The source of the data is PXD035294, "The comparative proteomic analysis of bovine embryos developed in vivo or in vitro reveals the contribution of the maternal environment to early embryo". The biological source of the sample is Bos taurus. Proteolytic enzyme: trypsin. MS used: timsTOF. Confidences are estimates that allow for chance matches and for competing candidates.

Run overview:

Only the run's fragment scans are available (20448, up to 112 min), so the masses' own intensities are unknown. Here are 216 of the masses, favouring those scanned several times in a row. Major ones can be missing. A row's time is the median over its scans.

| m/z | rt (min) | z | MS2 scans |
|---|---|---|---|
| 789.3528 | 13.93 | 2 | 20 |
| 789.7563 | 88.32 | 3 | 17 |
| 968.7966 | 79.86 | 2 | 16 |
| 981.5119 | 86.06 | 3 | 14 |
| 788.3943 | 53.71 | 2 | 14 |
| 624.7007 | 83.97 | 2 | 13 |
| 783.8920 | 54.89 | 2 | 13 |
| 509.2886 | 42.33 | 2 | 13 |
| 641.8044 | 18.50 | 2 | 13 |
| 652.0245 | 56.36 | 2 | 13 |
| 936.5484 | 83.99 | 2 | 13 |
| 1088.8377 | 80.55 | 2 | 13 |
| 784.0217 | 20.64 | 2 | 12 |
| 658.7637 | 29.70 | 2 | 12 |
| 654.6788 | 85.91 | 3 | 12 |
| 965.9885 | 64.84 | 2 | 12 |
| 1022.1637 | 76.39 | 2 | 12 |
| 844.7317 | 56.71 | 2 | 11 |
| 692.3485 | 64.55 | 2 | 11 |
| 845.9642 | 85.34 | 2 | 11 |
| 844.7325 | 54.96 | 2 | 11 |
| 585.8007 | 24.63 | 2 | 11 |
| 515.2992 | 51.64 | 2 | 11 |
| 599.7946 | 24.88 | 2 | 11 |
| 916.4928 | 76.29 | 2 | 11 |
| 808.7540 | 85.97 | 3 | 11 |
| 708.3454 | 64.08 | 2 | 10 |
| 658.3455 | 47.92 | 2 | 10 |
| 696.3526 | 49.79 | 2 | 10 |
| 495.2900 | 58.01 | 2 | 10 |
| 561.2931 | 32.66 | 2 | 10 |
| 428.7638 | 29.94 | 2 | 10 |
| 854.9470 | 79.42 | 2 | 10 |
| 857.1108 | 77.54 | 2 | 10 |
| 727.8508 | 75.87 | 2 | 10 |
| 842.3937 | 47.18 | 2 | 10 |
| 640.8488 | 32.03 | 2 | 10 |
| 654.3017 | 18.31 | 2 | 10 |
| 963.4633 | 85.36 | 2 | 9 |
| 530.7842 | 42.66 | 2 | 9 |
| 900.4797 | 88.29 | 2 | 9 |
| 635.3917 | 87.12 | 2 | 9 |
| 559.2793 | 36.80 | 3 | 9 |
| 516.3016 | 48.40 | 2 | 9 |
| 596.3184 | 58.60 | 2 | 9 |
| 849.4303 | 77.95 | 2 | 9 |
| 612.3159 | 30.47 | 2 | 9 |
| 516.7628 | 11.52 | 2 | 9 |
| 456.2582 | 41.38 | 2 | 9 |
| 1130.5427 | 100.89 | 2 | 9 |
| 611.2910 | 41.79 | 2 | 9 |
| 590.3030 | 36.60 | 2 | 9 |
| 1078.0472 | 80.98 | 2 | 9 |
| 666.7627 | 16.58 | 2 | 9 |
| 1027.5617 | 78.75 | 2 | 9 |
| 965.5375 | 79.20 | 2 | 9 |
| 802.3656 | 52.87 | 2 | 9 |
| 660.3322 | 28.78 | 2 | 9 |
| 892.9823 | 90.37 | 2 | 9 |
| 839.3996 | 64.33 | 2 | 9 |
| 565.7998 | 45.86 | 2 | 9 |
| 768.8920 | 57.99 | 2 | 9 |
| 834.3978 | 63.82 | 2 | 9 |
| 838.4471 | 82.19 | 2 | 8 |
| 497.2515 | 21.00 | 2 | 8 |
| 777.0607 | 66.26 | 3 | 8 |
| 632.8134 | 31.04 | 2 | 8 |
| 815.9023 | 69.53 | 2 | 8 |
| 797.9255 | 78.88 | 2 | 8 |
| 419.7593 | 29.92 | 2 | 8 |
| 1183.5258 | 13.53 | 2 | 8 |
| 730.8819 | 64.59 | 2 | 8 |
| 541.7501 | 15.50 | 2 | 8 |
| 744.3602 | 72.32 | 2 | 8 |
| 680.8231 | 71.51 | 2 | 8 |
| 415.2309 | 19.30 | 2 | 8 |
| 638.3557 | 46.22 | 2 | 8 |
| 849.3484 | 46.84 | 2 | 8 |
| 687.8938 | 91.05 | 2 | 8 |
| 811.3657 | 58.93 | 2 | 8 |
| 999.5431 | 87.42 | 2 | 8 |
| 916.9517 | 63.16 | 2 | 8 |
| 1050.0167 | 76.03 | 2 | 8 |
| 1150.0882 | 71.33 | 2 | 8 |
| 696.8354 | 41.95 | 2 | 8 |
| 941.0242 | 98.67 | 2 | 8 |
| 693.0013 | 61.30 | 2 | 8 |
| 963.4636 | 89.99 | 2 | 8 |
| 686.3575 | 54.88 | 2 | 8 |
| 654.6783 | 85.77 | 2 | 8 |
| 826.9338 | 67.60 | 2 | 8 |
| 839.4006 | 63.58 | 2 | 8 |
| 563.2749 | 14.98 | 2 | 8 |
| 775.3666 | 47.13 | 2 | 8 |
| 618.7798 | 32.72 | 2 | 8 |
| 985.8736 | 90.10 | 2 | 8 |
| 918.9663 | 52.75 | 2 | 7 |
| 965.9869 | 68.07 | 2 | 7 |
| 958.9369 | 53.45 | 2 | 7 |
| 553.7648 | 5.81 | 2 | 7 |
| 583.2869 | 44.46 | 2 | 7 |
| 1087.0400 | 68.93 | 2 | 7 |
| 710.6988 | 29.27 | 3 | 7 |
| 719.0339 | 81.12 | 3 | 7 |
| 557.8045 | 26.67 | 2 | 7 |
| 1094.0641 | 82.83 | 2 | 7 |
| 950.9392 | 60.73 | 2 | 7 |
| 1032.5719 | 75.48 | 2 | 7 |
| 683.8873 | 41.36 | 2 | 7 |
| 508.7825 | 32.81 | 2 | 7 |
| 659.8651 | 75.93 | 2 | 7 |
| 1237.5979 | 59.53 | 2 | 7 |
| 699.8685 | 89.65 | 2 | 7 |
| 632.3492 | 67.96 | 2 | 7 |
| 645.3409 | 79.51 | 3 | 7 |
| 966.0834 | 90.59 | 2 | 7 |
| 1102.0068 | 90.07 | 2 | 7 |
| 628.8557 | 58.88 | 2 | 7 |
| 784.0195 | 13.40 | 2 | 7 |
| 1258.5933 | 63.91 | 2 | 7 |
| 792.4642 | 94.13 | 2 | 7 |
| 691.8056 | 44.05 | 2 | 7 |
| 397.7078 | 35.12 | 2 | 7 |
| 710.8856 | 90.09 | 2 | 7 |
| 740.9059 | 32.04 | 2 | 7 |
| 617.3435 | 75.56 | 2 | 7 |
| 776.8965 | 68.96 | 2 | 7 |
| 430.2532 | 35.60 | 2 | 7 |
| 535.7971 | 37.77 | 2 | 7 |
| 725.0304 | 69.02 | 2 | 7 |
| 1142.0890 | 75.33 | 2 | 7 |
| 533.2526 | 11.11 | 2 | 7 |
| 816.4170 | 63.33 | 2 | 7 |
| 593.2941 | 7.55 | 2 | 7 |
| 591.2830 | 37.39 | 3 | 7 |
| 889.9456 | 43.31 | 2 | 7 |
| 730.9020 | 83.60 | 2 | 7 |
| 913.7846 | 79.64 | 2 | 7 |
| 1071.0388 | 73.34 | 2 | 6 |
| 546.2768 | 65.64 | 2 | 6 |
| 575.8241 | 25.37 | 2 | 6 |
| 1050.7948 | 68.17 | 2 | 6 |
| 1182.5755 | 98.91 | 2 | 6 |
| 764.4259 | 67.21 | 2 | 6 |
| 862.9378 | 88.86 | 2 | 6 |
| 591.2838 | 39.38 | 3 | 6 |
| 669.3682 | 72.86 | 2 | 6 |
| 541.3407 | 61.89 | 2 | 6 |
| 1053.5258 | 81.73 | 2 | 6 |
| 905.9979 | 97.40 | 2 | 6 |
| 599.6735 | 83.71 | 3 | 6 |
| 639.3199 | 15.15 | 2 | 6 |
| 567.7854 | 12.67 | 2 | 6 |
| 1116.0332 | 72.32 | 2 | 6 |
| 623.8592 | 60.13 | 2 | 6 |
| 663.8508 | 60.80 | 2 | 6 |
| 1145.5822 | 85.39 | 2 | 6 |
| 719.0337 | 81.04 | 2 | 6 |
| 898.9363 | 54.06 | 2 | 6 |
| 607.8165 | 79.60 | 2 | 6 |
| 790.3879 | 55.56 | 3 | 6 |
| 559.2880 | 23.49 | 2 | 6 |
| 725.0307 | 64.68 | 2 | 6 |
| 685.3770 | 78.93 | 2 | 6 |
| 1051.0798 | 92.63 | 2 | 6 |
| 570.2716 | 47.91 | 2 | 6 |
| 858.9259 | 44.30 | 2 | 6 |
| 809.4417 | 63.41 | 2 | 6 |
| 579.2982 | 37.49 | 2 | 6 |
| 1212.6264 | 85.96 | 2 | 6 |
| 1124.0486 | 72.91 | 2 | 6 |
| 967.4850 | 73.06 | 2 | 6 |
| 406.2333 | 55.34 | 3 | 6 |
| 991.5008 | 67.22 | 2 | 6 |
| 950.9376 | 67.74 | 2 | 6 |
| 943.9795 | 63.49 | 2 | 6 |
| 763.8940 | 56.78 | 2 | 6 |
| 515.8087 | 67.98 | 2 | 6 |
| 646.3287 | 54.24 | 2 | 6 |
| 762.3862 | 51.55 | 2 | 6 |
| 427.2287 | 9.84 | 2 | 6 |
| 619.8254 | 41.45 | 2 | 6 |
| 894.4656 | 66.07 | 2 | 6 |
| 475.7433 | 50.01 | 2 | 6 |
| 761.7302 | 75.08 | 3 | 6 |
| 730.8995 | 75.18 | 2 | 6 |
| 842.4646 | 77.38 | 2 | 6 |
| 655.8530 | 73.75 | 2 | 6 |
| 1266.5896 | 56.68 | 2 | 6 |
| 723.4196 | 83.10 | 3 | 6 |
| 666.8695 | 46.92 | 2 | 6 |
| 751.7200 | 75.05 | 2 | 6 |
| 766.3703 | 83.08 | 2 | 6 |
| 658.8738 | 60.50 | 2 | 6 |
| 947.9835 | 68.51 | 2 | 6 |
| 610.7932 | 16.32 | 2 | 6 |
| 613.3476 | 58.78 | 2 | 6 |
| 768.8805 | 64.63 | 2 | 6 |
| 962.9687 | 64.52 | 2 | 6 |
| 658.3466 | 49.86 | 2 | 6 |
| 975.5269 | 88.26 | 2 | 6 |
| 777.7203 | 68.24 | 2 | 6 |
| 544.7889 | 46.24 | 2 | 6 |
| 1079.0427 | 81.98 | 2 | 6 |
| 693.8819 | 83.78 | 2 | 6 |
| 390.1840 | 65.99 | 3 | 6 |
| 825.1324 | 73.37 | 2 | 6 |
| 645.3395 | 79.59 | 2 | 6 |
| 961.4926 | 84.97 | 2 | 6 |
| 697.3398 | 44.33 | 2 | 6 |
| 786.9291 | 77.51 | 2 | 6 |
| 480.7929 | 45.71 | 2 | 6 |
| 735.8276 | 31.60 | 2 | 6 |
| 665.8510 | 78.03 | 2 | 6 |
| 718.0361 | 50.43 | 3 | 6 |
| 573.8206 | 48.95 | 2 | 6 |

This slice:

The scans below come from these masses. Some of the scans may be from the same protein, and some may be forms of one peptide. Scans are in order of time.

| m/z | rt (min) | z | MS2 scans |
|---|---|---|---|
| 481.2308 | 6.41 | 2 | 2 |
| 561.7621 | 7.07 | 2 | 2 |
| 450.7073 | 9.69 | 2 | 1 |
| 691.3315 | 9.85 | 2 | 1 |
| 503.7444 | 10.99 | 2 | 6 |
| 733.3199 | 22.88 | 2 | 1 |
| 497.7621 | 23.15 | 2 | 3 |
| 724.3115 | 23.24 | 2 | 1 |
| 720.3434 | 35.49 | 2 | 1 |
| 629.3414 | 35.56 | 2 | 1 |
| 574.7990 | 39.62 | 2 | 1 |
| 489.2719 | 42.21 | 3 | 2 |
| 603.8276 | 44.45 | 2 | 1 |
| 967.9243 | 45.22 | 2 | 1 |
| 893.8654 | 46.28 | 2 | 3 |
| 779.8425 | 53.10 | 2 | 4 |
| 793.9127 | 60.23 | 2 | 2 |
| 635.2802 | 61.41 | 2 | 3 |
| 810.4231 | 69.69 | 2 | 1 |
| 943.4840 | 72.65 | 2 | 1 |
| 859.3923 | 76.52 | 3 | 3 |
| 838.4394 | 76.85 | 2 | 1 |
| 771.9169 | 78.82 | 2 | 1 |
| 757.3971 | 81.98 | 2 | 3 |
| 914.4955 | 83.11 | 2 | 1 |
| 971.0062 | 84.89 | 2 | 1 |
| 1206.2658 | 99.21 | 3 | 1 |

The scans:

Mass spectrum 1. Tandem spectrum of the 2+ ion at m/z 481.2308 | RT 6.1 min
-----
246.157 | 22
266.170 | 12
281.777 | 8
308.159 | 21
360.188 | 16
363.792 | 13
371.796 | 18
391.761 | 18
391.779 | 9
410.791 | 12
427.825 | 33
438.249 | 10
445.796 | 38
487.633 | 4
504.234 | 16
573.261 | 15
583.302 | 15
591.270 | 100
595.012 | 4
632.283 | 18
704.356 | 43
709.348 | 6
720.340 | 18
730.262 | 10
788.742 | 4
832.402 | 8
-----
Matches:
1) EQLSEEAR [confident, 99%]
From: DnaJ homolog subfamily B member 11 (DNAJB11, Q3ZBA6)
Marked peaks: 246.157 (y2+) | 504.234 (y4+) | 573.261 (y5-H2O+) | 591.270 (y5+) | 704.356 (y6+) | 832.402 (y7+)

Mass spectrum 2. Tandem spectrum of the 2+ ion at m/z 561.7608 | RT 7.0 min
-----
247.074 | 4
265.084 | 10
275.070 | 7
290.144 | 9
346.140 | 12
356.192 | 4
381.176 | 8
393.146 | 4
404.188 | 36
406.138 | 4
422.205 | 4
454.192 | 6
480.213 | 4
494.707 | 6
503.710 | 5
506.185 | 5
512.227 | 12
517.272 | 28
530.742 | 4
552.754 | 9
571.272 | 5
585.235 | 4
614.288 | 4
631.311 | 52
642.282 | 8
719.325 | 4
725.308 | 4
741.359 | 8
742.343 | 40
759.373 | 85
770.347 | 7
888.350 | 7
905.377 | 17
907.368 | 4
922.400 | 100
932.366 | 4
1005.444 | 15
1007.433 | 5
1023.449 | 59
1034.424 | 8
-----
Matches:
1) MTMQNLNDR [probable, 90%]
From: Keratin, type I cytoskeletal 20 (KRT20, A6QQQ9) (or a close relative)
Marked peaks: 290.144 (y2+) | 356.192 (internal QNL) | 404.188 (y3+) | 517.272 (y4+) | 552.754 (precursor-H2O++) | 614.288 (y5-NH3+) | 631.311 (y5+) | 719.325 (b6+) | 741.359 (y6-H2O+) | 742.343 (y6-NH3+) | 759.373 (y6+)

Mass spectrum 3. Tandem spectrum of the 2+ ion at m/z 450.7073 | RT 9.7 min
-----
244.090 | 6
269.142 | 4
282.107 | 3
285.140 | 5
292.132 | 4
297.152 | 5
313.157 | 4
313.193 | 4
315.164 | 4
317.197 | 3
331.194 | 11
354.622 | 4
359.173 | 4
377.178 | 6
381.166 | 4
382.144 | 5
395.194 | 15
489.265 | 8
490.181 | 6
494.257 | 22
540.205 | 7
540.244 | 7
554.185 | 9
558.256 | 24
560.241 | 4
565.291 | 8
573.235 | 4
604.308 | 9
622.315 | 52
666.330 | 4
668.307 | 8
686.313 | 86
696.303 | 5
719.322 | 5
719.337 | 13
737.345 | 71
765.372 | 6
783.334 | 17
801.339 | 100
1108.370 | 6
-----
Matches:
1) YDVGGNLY [probable, 90%]
From: KBTBD8 protein (KBTBD8, Q17Q93)
Marked peaks: 622.315 (y6+) | 719.337 (b7+) | 737.345 (y7+)

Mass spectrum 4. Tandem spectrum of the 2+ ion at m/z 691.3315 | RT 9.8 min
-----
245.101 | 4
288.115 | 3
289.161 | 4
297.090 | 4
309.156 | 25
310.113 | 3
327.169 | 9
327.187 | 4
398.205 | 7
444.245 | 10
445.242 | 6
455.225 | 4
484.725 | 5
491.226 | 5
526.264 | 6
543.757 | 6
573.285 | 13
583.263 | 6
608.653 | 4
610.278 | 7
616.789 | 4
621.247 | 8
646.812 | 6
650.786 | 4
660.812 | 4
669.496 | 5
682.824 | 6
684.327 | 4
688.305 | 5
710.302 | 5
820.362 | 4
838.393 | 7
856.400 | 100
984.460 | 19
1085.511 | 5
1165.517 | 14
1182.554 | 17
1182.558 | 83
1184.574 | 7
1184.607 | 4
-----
Matches:
1) AQPTQPADEPAEK [confident, 99%]
From: Proteasome subunit alpha type-1 (PSMA1, Q3T0X5)
Marked peaks: 398.205 (b4+) | 444.245 (y4+) | 455.225 (internal QPTQ) | 526.264 (b5+) | 573.285 (y5+) | 583.263 (y11-NH3++) | 610.278 (internal PTQPAD) | 646.812 (y12-H2O++) | 682.824 (precursor-NH3++) | 688.305 (y6+) | 838.393 (y8-H2O+) | 856.400 (y8+) | 984.460 (y9+) | 1085.511 (y10+) | 1165.517 (y11-NH3+) | 1182.558 (y11+)

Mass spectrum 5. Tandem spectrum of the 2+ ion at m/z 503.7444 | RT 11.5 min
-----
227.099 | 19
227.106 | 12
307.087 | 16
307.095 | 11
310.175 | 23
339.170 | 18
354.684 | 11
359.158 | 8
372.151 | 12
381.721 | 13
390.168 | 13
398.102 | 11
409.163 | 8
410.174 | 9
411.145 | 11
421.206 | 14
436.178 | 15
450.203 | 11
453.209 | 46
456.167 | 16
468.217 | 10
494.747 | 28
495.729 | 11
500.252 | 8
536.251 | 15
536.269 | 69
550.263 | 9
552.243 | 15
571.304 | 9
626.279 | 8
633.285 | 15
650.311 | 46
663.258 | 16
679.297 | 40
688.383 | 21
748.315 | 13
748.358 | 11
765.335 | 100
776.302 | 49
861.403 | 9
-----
Matches:
1) QIDNPEYK [confident, 99%]
From: Calreticulin (CALR, P52193)
Marked peaks: 310.175 (y2+) | 339.170 (b3-H2O+) | 390.168 (internal PEY) | 421.206 (y3-H2O+) | 453.209 (b4-H2O+) | 494.747 (precursor-H2O++) | 536.269 (y4+) | 550.263 (b5-H2O+) | 633.285 (y5-NH3+) | 650.311 (y5+) | 679.297 (b6-H2O+) | 748.315 (y6-NH3+) | 765.335 (y6+) | 861.403 (y7-NH3+)

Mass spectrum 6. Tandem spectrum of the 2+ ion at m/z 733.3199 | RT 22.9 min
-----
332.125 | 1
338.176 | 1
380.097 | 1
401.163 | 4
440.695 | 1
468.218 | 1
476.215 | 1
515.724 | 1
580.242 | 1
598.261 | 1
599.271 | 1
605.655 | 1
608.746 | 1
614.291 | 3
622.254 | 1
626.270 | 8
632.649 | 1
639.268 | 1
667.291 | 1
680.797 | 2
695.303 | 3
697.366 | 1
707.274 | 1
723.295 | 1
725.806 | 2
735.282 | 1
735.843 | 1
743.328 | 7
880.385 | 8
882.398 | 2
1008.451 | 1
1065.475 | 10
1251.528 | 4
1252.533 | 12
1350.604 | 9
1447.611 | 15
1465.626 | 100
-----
Matches:
1) DVGEGQHEEFYR [confident, 99%]
From: Heat shock protein 75 kDa, mitochondrial (TRAP1, Q2TBI4)
Marked peaks: 338.176 (y2+) | 401.163 (b4+) | 440.695 (y6++) | 468.218 (y3-NH3+) | 614.291 (y4+) | 626.270 (y10++) | 667.291 (y11-NH3++) | 695.303 (a7+) | 723.295 (b7+) | 743.328 (y5+) | 880.385 (y6+) | 1008.451 (y7+) | 1065.475 (y8+) | 1251.528 (y10+) | 1350.604 (y11+) | 1465.626 (precursor+)

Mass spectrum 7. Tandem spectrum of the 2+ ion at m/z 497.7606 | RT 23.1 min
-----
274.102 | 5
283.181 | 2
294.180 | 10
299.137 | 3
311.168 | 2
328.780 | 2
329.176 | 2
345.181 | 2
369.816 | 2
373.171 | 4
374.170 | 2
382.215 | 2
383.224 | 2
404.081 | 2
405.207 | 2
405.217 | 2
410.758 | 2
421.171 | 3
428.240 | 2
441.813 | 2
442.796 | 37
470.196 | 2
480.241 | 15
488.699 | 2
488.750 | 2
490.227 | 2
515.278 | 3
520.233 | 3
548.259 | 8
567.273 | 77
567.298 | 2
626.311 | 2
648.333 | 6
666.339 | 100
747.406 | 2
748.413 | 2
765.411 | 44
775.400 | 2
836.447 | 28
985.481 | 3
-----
Matches:
1) GTAVVSGEFK [confident, 99%]
From: Thioredoxin-dependent peroxide reductase, mitochondrial (PRDX3, P35705)
Marked peaks: 274.102 (internal SGE) | 294.180 (y2+) | 311.168 (b4-H2O+) | 329.176 (b4+) | 373.171 (internal VSGE) | 405.207 (y3-H2O+) | 421.171 (internal SGEF) | 428.240 (b5+) | 480.241 (y4+) | 488.750 (precursor-H2O++) | 515.278 (b6+) | 567.273 (y5+) | 648.333 (y6-H2O+) | 666.339 (y6+) | 747.406 (y7-H2O+) | 765.411 (y7+) | 836.447 (y8+)

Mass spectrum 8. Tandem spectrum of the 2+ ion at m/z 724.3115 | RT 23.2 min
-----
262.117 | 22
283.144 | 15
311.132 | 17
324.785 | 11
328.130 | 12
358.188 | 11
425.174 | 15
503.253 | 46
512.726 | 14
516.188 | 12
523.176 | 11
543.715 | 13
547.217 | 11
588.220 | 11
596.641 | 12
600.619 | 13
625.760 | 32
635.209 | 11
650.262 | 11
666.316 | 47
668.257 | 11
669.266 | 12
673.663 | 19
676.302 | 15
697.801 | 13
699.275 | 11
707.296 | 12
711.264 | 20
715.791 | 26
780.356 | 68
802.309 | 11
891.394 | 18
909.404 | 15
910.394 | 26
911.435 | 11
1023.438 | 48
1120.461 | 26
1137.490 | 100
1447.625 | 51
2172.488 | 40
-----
Matches:
1) YFNNENYEAQR [confident, 99%]
From: Iron-sulfur clusters transporter ABCB7, mitochondrial (ABCB7, E1BPL3)
Marked peaks: 262.117 (internal FN) | 283.144 (a2+) | 311.132 (b2+) | 425.174 (b3+) | 503.253 (y4+) | 650.262 (b5-H2O+) | 666.316 (y5+) | 668.257 (b5+) | 715.791 (precursor-NH3++) | 780.356 (y6+) | 891.394 (y7-H2O+) | 909.404 (y7+) | 1023.438 (y8+) | 1120.461 (y9-NH3+) | 1137.490 (y9+)

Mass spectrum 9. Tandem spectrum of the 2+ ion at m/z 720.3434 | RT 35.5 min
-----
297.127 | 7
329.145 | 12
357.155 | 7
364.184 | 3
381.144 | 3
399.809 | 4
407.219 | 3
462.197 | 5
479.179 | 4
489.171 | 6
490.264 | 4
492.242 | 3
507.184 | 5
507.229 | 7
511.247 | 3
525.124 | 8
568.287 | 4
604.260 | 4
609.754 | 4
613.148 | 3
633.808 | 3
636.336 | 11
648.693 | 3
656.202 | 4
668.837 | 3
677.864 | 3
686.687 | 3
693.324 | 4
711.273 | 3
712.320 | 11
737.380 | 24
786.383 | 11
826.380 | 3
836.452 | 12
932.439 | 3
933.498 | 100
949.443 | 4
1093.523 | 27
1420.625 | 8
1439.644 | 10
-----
Matches:
1) ASSTC[+57.0215]PVTFENVK [probable, 90%]
From: Short/branched chain specific acyl-CoA dehydrogenase, mitochondrial (ACADSB, Q5EAD4)
Marked peaks: 329.145 (b4-H2O+) | 357.155 (internal C[+57.0215]PV) | 489.171 (b5-H2O+) | 507.184 (b5+) | 636.336 (y5+) | 737.380 (y6+) | 836.452 (y7+) | 933.498 (y8+) | 1093.523 (y9+)

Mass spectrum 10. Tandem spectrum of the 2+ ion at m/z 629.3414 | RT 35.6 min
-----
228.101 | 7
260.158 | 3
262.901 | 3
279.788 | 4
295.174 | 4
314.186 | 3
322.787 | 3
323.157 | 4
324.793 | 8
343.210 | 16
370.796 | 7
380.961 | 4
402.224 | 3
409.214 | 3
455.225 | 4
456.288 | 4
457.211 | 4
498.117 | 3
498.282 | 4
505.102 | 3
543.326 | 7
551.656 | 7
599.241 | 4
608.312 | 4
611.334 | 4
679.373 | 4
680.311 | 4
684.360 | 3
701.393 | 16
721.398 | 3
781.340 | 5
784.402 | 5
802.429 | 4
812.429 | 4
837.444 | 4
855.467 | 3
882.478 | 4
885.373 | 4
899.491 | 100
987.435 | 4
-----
Matches:
1) ASSLPTGTSLPAR [confident, 99%]
From: SLC3A2 protein (SLC3A2, Q08DL0)
Marked peaks: 228.101 (b3-H2O+) | 343.210 (y3+) | 456.288 (y4+) | 498.282 (y10-NH3++) | 543.326 (y5+) | 684.360 (y7-NH3+) | 701.393 (y7+) | 802.429 (y8+) | 882.478 (y9-NH3+) | 899.491 (y9+)

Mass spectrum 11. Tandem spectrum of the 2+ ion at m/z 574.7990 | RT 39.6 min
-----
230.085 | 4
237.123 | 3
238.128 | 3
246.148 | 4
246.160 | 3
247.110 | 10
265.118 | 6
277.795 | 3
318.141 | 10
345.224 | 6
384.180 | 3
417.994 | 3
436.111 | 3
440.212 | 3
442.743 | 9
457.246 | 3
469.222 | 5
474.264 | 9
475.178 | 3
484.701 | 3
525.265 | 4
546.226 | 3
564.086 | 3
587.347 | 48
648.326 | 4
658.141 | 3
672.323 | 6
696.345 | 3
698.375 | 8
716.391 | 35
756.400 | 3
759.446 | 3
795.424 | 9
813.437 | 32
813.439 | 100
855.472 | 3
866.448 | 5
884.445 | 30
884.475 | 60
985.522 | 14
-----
Matches:
1) YTAPELEVAR [confident, 99%]
From: Serine incorporator 5 (SERINC5, F1N5T9)
Marked peaks: 237.123 (a2+) | 246.160 (y2+) | 247.110 (b2-H2O+) | 265.118 (b2+) | 318.141 (b3-H2O+) | 345.224 (y3+) | 442.743 (y8++) | 457.246 (y4-NH3+) | 474.264 (y4+) | 587.347 (y5+) | 698.375 (y6-H2O+) | 716.391 (y6+) | 795.424 (y7-H2O+) | 813.439 (y7+) | 884.475 (y8+) | 985.522 (y9+)

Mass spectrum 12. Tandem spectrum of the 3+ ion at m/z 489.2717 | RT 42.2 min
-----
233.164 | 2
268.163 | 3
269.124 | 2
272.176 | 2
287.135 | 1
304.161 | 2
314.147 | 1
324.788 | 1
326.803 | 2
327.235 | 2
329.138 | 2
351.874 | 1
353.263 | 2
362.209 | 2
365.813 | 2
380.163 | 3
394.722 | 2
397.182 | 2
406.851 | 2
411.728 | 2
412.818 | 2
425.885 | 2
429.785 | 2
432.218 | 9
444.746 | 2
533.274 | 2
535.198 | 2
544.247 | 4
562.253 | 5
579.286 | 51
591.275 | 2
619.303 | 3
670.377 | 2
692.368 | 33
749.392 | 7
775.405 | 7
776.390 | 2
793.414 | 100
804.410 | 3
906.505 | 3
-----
Matches: no peptide assigned

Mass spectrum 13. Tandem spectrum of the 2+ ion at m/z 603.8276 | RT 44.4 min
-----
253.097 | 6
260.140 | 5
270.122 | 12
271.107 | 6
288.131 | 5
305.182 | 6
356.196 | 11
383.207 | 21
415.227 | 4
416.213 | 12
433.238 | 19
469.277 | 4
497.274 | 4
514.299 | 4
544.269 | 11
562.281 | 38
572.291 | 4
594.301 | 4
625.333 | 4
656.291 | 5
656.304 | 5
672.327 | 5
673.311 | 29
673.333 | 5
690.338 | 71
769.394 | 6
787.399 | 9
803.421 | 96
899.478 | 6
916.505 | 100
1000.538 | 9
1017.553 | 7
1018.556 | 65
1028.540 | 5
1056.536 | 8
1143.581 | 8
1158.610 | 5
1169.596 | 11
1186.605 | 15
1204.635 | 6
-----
Matches: not identified

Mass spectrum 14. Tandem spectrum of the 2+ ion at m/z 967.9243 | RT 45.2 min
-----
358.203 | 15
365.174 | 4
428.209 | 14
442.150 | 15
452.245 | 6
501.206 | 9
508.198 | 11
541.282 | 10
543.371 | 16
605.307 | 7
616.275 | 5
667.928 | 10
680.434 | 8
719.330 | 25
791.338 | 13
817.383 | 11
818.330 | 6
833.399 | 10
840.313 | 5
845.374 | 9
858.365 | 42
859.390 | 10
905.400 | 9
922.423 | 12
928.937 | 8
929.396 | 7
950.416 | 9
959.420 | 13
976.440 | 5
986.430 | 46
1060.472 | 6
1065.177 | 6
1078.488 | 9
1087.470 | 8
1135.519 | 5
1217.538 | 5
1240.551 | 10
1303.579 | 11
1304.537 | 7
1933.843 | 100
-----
Matches:
1) ASSIC[+57.0215]ISETGAGSDSFAM[+15.9949]K [probable, 90%]
From: Short/branched chain specific acyl-CoA dehydrogenase, mitochondrial (ACADSB, Q5EAD4)
Marked peaks: 501.206 (b5-H2O+) | 719.330 (b7+) | 845.374 (y16++) | 858.365 (y8+) | 922.423 (y10-CH4SO+) | 929.396 (y9+) | 959.420 (precursor-NH3++) | 986.430 (y10+) | 1087.470 (y11+)

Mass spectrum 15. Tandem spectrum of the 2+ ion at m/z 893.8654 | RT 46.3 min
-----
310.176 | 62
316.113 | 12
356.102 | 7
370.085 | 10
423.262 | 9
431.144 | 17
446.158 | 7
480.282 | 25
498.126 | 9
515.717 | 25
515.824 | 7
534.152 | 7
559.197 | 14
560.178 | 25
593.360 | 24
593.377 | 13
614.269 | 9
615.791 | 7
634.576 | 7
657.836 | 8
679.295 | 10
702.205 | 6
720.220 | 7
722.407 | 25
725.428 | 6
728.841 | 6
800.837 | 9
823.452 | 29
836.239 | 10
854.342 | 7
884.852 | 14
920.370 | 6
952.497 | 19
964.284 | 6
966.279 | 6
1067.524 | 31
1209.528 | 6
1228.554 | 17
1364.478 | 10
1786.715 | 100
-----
Matches:
1) ADEDEC[+57.0215]DETELGLYK [confident, 99%]
From: E3 ubiquitin-protein ligase UHRF1 (UHRF1, A7E320)
Marked peaks: 310.176 (y2+) | 316.113 (b3+) | 423.262 (y3+) | 431.144 (b4+) | 480.282 (y4+) | 534.152 (internal EDEC[+57.0215]) | 560.178 (b5+) | 593.360 (y5+) | 702.205 (b6-H2O+) | 720.220 (b6+) | 722.407 (y6+) | 800.837 (y13++) | 823.452 (y7+) | 952.497 (y8+) | 964.284 (b8+) | 1067.524 (y9+) | 1364.478 (b12+)

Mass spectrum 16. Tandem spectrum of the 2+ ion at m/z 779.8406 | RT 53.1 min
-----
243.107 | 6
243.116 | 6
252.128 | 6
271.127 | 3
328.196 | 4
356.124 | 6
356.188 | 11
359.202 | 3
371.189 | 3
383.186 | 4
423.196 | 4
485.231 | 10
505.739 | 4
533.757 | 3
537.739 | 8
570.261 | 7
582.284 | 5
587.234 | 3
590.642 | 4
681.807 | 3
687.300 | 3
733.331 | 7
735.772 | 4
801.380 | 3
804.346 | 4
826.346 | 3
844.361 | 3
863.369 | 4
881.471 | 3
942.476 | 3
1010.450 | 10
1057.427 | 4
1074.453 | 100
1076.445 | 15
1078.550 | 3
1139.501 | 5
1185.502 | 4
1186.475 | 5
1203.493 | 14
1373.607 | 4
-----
Matches:
1) NAGIEPDEYFM[+15.9949]TR [confident, 99%]
From: Nuclease EXOG, mitochondrial (EXOG, E1BAZ9)
Marked peaks: 243.107 (b3+) | 328.196 (a4+) | 356.188 (b4+) | 359.202 (y3-CH4SO+) | 371.189 (internal AGIE) | 423.196 (y3+) | 485.231 (b5+) | 537.739 (y8++) | 570.261 (y4+) | 582.284 (b6+) | 687.300 (y11++) | 733.331 (y5+) | 826.346 (b8+) | 844.361 (y6-H2O+) | 1010.450 (y8-CH4SO+) | 1057.427 (y8-NH3+) | 1074.453 (y8+) | 1185.502 (y9-H2O+) | 1186.475 (y9-NH3+) | 1203.493 (y9+) | 1373.607 (y11+)

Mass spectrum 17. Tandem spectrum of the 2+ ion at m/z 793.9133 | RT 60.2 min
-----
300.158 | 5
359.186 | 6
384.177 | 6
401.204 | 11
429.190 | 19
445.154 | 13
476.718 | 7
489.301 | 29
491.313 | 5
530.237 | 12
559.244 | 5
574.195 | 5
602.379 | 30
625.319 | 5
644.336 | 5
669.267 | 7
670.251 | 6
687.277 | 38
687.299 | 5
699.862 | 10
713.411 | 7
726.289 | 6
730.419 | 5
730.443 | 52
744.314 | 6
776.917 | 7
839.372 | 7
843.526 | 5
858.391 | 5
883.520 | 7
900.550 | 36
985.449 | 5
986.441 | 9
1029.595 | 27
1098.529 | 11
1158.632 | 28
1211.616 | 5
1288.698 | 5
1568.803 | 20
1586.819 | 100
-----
Matches:
1) LGEEEEGIQLLQTK [confident, 99%]
From: Receptor for retinol uptake STRA6 (STRA6, Q0V8E7)
Marked peaks: 300.158 (b3+) | 359.186 (y3-NH3+) | 401.204 (a4+) | 429.190 (b4+) | 445.154 (internal GEEE) | 489.301 (y4+) | 602.379 (y5+) | 644.336 (y11++) | 669.267 (b6-H2O+) | 687.277 (b6+) | 699.862 (y12-H2O++) | 713.411 (y6-NH3+) | 726.289 (b7-H2O+) | 730.443 (y6+) | 744.314 (b7+) | 839.372 (b8-H2O+) | 843.526 (y7+) | 883.520 (y8-NH3+) | 900.550 (y8+) | 985.449 (b9+) | 1029.595 (y9+) | 1098.529 (b10+) | 1158.632 (y10+) | 1211.616 (b11+) | 1586.819 (precursor+)

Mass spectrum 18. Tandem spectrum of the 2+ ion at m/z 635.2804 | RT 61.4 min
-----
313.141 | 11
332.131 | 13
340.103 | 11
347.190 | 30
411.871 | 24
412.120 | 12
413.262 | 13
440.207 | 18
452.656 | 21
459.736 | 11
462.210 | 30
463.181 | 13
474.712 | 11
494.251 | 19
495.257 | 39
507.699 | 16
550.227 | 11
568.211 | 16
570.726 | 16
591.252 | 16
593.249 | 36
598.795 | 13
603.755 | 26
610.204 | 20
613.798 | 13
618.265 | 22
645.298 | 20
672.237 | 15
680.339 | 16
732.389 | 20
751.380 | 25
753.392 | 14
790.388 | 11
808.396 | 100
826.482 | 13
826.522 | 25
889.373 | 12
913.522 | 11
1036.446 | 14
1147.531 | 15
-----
Matches:
1) DTNMGAWFEAK [confident, 99%]
From: E3 ubiquitin-protein ligase UHRF1 (UHRF1, A7E320)
Marked peaks: 347.190 (y3+) | 462.210 (internal GAWF) | 494.251 (y4+) | 680.339 (y5+) | 751.380 (y6+) | 790.388 (y7-H2O+) | 808.396 (y7+) | 1036.446 (y9-NH3+)

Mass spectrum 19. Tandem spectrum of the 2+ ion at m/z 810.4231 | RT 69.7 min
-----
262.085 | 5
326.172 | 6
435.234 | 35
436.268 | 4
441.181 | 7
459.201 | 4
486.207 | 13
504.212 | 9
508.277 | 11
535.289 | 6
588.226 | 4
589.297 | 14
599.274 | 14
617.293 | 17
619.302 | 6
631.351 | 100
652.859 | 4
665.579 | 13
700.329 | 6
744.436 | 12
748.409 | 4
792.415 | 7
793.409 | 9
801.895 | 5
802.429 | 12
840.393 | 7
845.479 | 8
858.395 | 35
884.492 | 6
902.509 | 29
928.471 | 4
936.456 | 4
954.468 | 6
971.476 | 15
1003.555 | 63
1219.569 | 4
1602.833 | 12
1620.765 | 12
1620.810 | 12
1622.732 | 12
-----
Matches:
1) ELM[+15.9949]NLTGTIPVPYR [confident, 99%]
From: Tumor susceptibility 101 (TSG101, A0AAA9SNC1)
Marked peaks: 262.085 (internal M[+15.9949]N) | 326.172 (b3-CH4SO+) | 435.234 (y3+) | 486.207 (b4-H2O+) | 504.212 (b4+) | 589.297 (a5+) | 599.274 (b5-H2O+) | 617.293 (b5+) | 631.351 (y5+) | 700.329 (b6-H2O+) | 744.436 (y6+) | 845.479 (y7+) | 858.395 (b8-H2O+) | 884.492 (y8-H2O+) | 902.509 (y8+) | 971.476 (b9-H2O+) | 1003.555 (y9+)

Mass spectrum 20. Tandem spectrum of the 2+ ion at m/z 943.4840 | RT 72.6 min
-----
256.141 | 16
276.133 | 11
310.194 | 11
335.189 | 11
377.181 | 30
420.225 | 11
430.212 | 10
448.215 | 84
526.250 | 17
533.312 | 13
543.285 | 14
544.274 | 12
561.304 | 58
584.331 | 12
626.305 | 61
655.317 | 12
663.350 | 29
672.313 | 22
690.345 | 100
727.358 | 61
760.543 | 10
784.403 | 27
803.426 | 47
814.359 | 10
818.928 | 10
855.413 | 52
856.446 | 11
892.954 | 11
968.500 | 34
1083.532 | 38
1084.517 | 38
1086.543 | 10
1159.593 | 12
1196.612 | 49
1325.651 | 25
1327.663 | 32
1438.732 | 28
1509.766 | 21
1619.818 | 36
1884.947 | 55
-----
Matches:
1) TFQALEIDLQTQYSTK [confident, 99%]
Marked peaks: 276.133 (internal FQ) | 335.189 (y3+) | 377.181 (b3+) | 420.225 (a4+) | 430.212 (b4-H2O+) | 448.215 (b4+) | 543.285 (b5-H2O+) | 544.274 (b5-NH3+) | 561.304 (b5+) | 626.305 (y5+) | 690.345 (b6+) | 727.358 (y6+) | 803.426 (b7+) | 855.413 (y7+) | 892.954 (y15++) | 968.500 (y8+) | 1083.532 (y9+) | 1159.593 (b10+) | 1196.612 (y10+) | 1325.651 (y11+) | 1438.732 (y12+) | 1509.766 (y13+) | 1619.818 (y14-H2O+)

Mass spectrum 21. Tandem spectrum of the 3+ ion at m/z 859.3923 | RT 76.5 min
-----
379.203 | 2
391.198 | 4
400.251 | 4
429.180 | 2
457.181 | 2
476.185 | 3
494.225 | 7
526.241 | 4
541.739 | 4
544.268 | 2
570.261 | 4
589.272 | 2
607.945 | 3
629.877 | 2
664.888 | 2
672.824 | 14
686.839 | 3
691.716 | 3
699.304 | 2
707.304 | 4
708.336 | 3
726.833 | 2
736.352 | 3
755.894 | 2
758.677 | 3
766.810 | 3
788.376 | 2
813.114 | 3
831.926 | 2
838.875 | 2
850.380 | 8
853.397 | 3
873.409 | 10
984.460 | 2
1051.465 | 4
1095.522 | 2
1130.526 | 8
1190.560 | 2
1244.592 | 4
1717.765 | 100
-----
Matches: unassigned

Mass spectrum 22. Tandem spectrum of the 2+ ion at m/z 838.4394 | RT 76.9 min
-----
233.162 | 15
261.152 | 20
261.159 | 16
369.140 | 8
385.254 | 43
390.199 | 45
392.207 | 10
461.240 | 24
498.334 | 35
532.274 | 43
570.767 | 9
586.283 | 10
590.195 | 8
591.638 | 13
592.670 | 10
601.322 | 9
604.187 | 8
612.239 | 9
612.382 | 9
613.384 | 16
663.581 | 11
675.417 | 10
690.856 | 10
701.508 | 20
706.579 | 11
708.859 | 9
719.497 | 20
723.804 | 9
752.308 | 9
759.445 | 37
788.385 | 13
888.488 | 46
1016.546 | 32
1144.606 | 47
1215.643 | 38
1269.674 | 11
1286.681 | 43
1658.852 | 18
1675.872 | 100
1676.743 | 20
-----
Matches:
1) FLEAAQQEFNLPIR [confident, 99%]
From: GDP-mannose pyrophosphorylase A (GMPPA, A0A3Q1LUY6)
Marked peaks: 233.162 (a2+) | 261.159 (b2+) | 385.254 (y3+) | 390.199 (b3+) | 461.240 (b4+) | 498.334 (y4+) | 532.274 (b5+) | 612.382 (y5+) | 759.445 (y6+) | 788.385 (b7+) | 888.488 (y7+) | 1016.546 (y8+) | 1144.606 (y9+) | 1215.643 (y10+) | 1286.681 (y11+) | 1675.872 (precursor+)

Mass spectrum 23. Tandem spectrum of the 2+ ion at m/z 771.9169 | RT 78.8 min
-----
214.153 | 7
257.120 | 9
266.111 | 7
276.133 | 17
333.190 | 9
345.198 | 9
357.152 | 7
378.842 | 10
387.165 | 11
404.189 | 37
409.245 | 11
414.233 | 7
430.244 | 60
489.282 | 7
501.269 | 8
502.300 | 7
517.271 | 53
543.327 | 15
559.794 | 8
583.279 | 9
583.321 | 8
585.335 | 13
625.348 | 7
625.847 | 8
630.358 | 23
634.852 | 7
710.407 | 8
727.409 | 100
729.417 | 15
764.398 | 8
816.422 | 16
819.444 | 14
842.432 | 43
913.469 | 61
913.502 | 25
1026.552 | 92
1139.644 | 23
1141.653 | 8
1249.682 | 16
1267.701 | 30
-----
Matches:
1) FQQLLADPSLPWK [confident, 99%]
From: dTMP kinase (DTYMK, F1MJB1)
Marked peaks: 276.133 (b2+) | 333.190 (y2+) | 387.165 (b3-NH3+) | 404.189 (b3+) | 430.244 (y3+) | 489.282 (a4+) | 517.271 (b4+) | 543.327 (y4+) | 625.348 (y11-H2O++) | 625.847 (y11-NH3++) | 630.358 (b5+) | 727.409 (y6+) | 816.422 (b7+) | 842.432 (y7+) | 913.469 (b8+) | 1026.552 (y9+) | 1139.644 (y10+) | 1249.682 (y11-H2O+) | 1267.701 (y11+)

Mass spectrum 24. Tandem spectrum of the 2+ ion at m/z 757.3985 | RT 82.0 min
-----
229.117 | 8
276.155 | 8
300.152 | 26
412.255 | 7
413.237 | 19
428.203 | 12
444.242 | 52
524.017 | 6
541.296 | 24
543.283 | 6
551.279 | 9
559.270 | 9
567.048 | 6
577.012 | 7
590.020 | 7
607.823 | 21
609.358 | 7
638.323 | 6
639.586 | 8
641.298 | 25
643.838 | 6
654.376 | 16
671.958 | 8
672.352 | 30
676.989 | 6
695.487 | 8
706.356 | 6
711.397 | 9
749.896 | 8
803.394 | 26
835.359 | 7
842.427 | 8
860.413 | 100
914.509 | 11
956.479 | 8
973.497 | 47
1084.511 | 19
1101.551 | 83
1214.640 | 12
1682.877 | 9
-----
Matches:
1) DLAIQLGMLDPAEK [confident, 99%]
From: Peroxiredoxin-6 (PRDX6, O77834)
Marked peaks: 229.117 (b2+) | 276.155 (y2+) | 300.152 (b3+) | 412.255 (internal IQLG) | 413.237 (b4+) | 444.242 (y4+) | 541.296 (b5+) | 551.279 (y10++) | 559.270 (y5+) | 607.823 (y11++) | 654.376 (b6+) | 672.352 (y6+) | 711.397 (b7+) | 803.394 (y7+) | 842.427 (b8+) | 860.413 (y8+) | 956.479 (y9-NH3+) | 973.497 (y9+) | 1084.511 (y10-NH3+) | 1101.551 (y10+) | 1214.640 (y11+)

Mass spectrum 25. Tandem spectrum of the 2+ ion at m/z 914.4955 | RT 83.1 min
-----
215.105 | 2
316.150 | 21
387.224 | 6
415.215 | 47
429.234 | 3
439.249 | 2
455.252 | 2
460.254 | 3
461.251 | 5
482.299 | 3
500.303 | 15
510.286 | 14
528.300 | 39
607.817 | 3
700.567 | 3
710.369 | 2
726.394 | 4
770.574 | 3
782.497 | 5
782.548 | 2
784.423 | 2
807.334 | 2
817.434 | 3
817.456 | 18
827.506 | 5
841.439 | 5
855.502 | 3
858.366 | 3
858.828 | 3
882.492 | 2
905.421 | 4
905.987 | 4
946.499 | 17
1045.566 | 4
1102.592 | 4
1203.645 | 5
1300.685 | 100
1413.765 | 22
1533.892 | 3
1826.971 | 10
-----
Matches:
1) TVDVLPTGVEPFIVEGR [confident, 99%]
From: Zonadhesin (ZAN, A0AAA9TEG3)
Marked peaks: 316.150 (b3+) | 387.224 (a4+) | 415.215 (b4+) | 460.254 (y4+) | 510.286 (b5-H2O+) | 528.300 (b5+) | 726.394 (b7+) | 817.456 (y7+) | 882.492 (b9+) | 905.987 (precursor-NH3++) | 946.499 (y8+) | 1045.566 (y9+) | 1102.592 (y10+) | 1203.645 (y11+) | 1300.685 (y12+) | 1413.765 (y13+)

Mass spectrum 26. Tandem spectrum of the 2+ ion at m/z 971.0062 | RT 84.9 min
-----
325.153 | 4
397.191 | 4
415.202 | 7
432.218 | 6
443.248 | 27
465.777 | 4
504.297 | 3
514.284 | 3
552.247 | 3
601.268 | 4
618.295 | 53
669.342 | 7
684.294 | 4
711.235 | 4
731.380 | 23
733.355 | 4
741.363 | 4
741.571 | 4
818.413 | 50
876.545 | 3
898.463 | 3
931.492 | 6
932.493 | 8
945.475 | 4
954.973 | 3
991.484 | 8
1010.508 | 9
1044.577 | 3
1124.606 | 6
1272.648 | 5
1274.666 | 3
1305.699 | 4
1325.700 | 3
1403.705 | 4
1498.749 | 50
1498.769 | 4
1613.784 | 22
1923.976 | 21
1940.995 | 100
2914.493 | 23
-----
Matches:
1) ITIDPENNLISIWNNGK [confident, 99%]
From: DNA topoisomerase 2 (TOP2A, F1MDU7)
Marked peaks: 432.218 (y4+) | 443.248 (b4+) | 514.284 (y9-NH3++) | 601.268 (y5-NH3+) | 618.295 (y5+) | 669.342 (b6+) | 731.380 (y6+) | 741.363 (y13-NH3++) | 818.413 (y7+) | 931.492 (y8+) | 1010.508 (b9+) | 1044.577 (y9+) | 1272.648 (y11+) | 1305.699 (b12-H2O+) | 1498.769 (y13+) | 1613.784 (y14+) | 1940.995 (precursor+)

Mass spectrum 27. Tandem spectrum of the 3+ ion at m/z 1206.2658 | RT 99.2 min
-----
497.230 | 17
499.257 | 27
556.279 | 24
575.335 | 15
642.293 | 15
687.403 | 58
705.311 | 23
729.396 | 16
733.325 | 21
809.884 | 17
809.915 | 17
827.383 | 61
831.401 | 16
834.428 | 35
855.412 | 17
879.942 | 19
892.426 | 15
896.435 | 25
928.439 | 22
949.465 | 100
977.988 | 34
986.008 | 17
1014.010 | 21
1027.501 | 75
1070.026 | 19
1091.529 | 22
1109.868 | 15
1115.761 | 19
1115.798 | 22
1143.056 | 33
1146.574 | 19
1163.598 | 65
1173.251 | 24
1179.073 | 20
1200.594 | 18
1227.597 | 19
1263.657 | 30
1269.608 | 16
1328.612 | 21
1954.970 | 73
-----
Matches:
1) YFVSSGSVTVNADSSVQLLAEEAVTLDM[+15.9949]LDLGAAK [probable, 90%]
From: ATP synthase F(1) complex subunit delta, mitochondrial (ATP5F1D, P05630)
Marked peaks: 497.230 (b4+) | 687.403 (y7+) | 827.383 (b8+) | 834.428 (y8+) | 879.942 (y17-NH3++) | 928.439 (b9+) | 949.465 (y9+) | 1027.501 (b10+) | 1146.574 (y11-NH3+) | 1163.598 (y11+) | 1200.594 (precursor-NH3+++) | 1954.970 (b19+)

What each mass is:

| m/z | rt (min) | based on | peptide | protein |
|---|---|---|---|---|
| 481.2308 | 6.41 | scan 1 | EQLSEEAR | DNAJB11 |
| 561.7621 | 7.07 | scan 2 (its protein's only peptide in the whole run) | MTMQNLNDR | KRT20 (or a close relative) (rests on one peptide) |
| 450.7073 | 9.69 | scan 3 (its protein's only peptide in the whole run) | YDVGGNLY | KBTBD8 (rests on one peptide) |
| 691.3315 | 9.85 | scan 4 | AQPTQPADEPAEK | PSMA1 |
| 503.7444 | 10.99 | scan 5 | QIDNPEYK | CALR |
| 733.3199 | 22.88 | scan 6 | DVGEGQHEEFYR | TRAP1 |
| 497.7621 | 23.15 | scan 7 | GTAVVSGEFK | PRDX3 |
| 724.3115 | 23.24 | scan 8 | YFNNENYEAQR | ABCB7 |
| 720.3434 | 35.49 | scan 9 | ASSTC[+57.0215]PVTFENVK | ACADSB |
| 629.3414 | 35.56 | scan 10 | ASSLPTGTSLPAR | SLC3A2 |
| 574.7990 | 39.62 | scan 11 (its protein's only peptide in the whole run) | YTAPELEVAR | SERINC5 (rests on one peptide) |
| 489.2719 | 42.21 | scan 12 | unassigned | - |
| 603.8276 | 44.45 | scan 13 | unassigned | - |
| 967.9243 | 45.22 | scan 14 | ASSIC[+57.0215]ISETGAGSDSFAM[+15.9949]K | ACADSB |
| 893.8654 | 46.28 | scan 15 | ADEDEC[+57.0215]DETELGLYK | UHRF1 |
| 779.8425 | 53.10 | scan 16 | NAGIEPDEYFM[+15.9949]TR | EXOG |
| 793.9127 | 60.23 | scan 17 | LGEEEEGIQLLQTK | STRA6 |
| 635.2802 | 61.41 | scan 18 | DTNMGAWFEAK | UHRF1 |
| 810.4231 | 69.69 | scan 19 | ELM[+15.9949]NLTGTIPVPYR | TSG101 |
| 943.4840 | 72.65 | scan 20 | TFQALEIDLQTQYSTK | - |
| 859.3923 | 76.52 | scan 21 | unassigned | - |
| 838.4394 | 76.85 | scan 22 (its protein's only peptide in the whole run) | FLEAAQQEFNLPIR | GMPPA (rests on one peptide) |
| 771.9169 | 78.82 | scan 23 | FQQLLADPSLPWK | DTYMK |
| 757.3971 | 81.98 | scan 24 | DLAIQLGMLDPAEK | PRDX6 |
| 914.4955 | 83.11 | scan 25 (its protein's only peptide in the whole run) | TVDVLPTGVEPFIVEGR | ZAN (rests on one peptide) |
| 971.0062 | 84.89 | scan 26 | ITIDPENNLISIWNNGK | TOP2A |
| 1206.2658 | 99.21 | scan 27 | YFVSSGSVTVNADSSVQLLAEEAVTLDM[+15.9949]LDLGAAK | ATP5F1D |

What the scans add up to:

- Scans 9 and 14: 2 peptides of Short/branched chain specific acyl-CoA dehydrogenase, mitochondrial (ACADSB, Q5EAD4). These scans cover residues 171-189 and 257-269 of its 432 residues.
- Scans 15 and 18: 2 peptides of E3 ubiquitin-protein ligase UHRF1 (UHRF1, A7E320). These scans cover residues 128-142 and 151-161 of its 786 residues.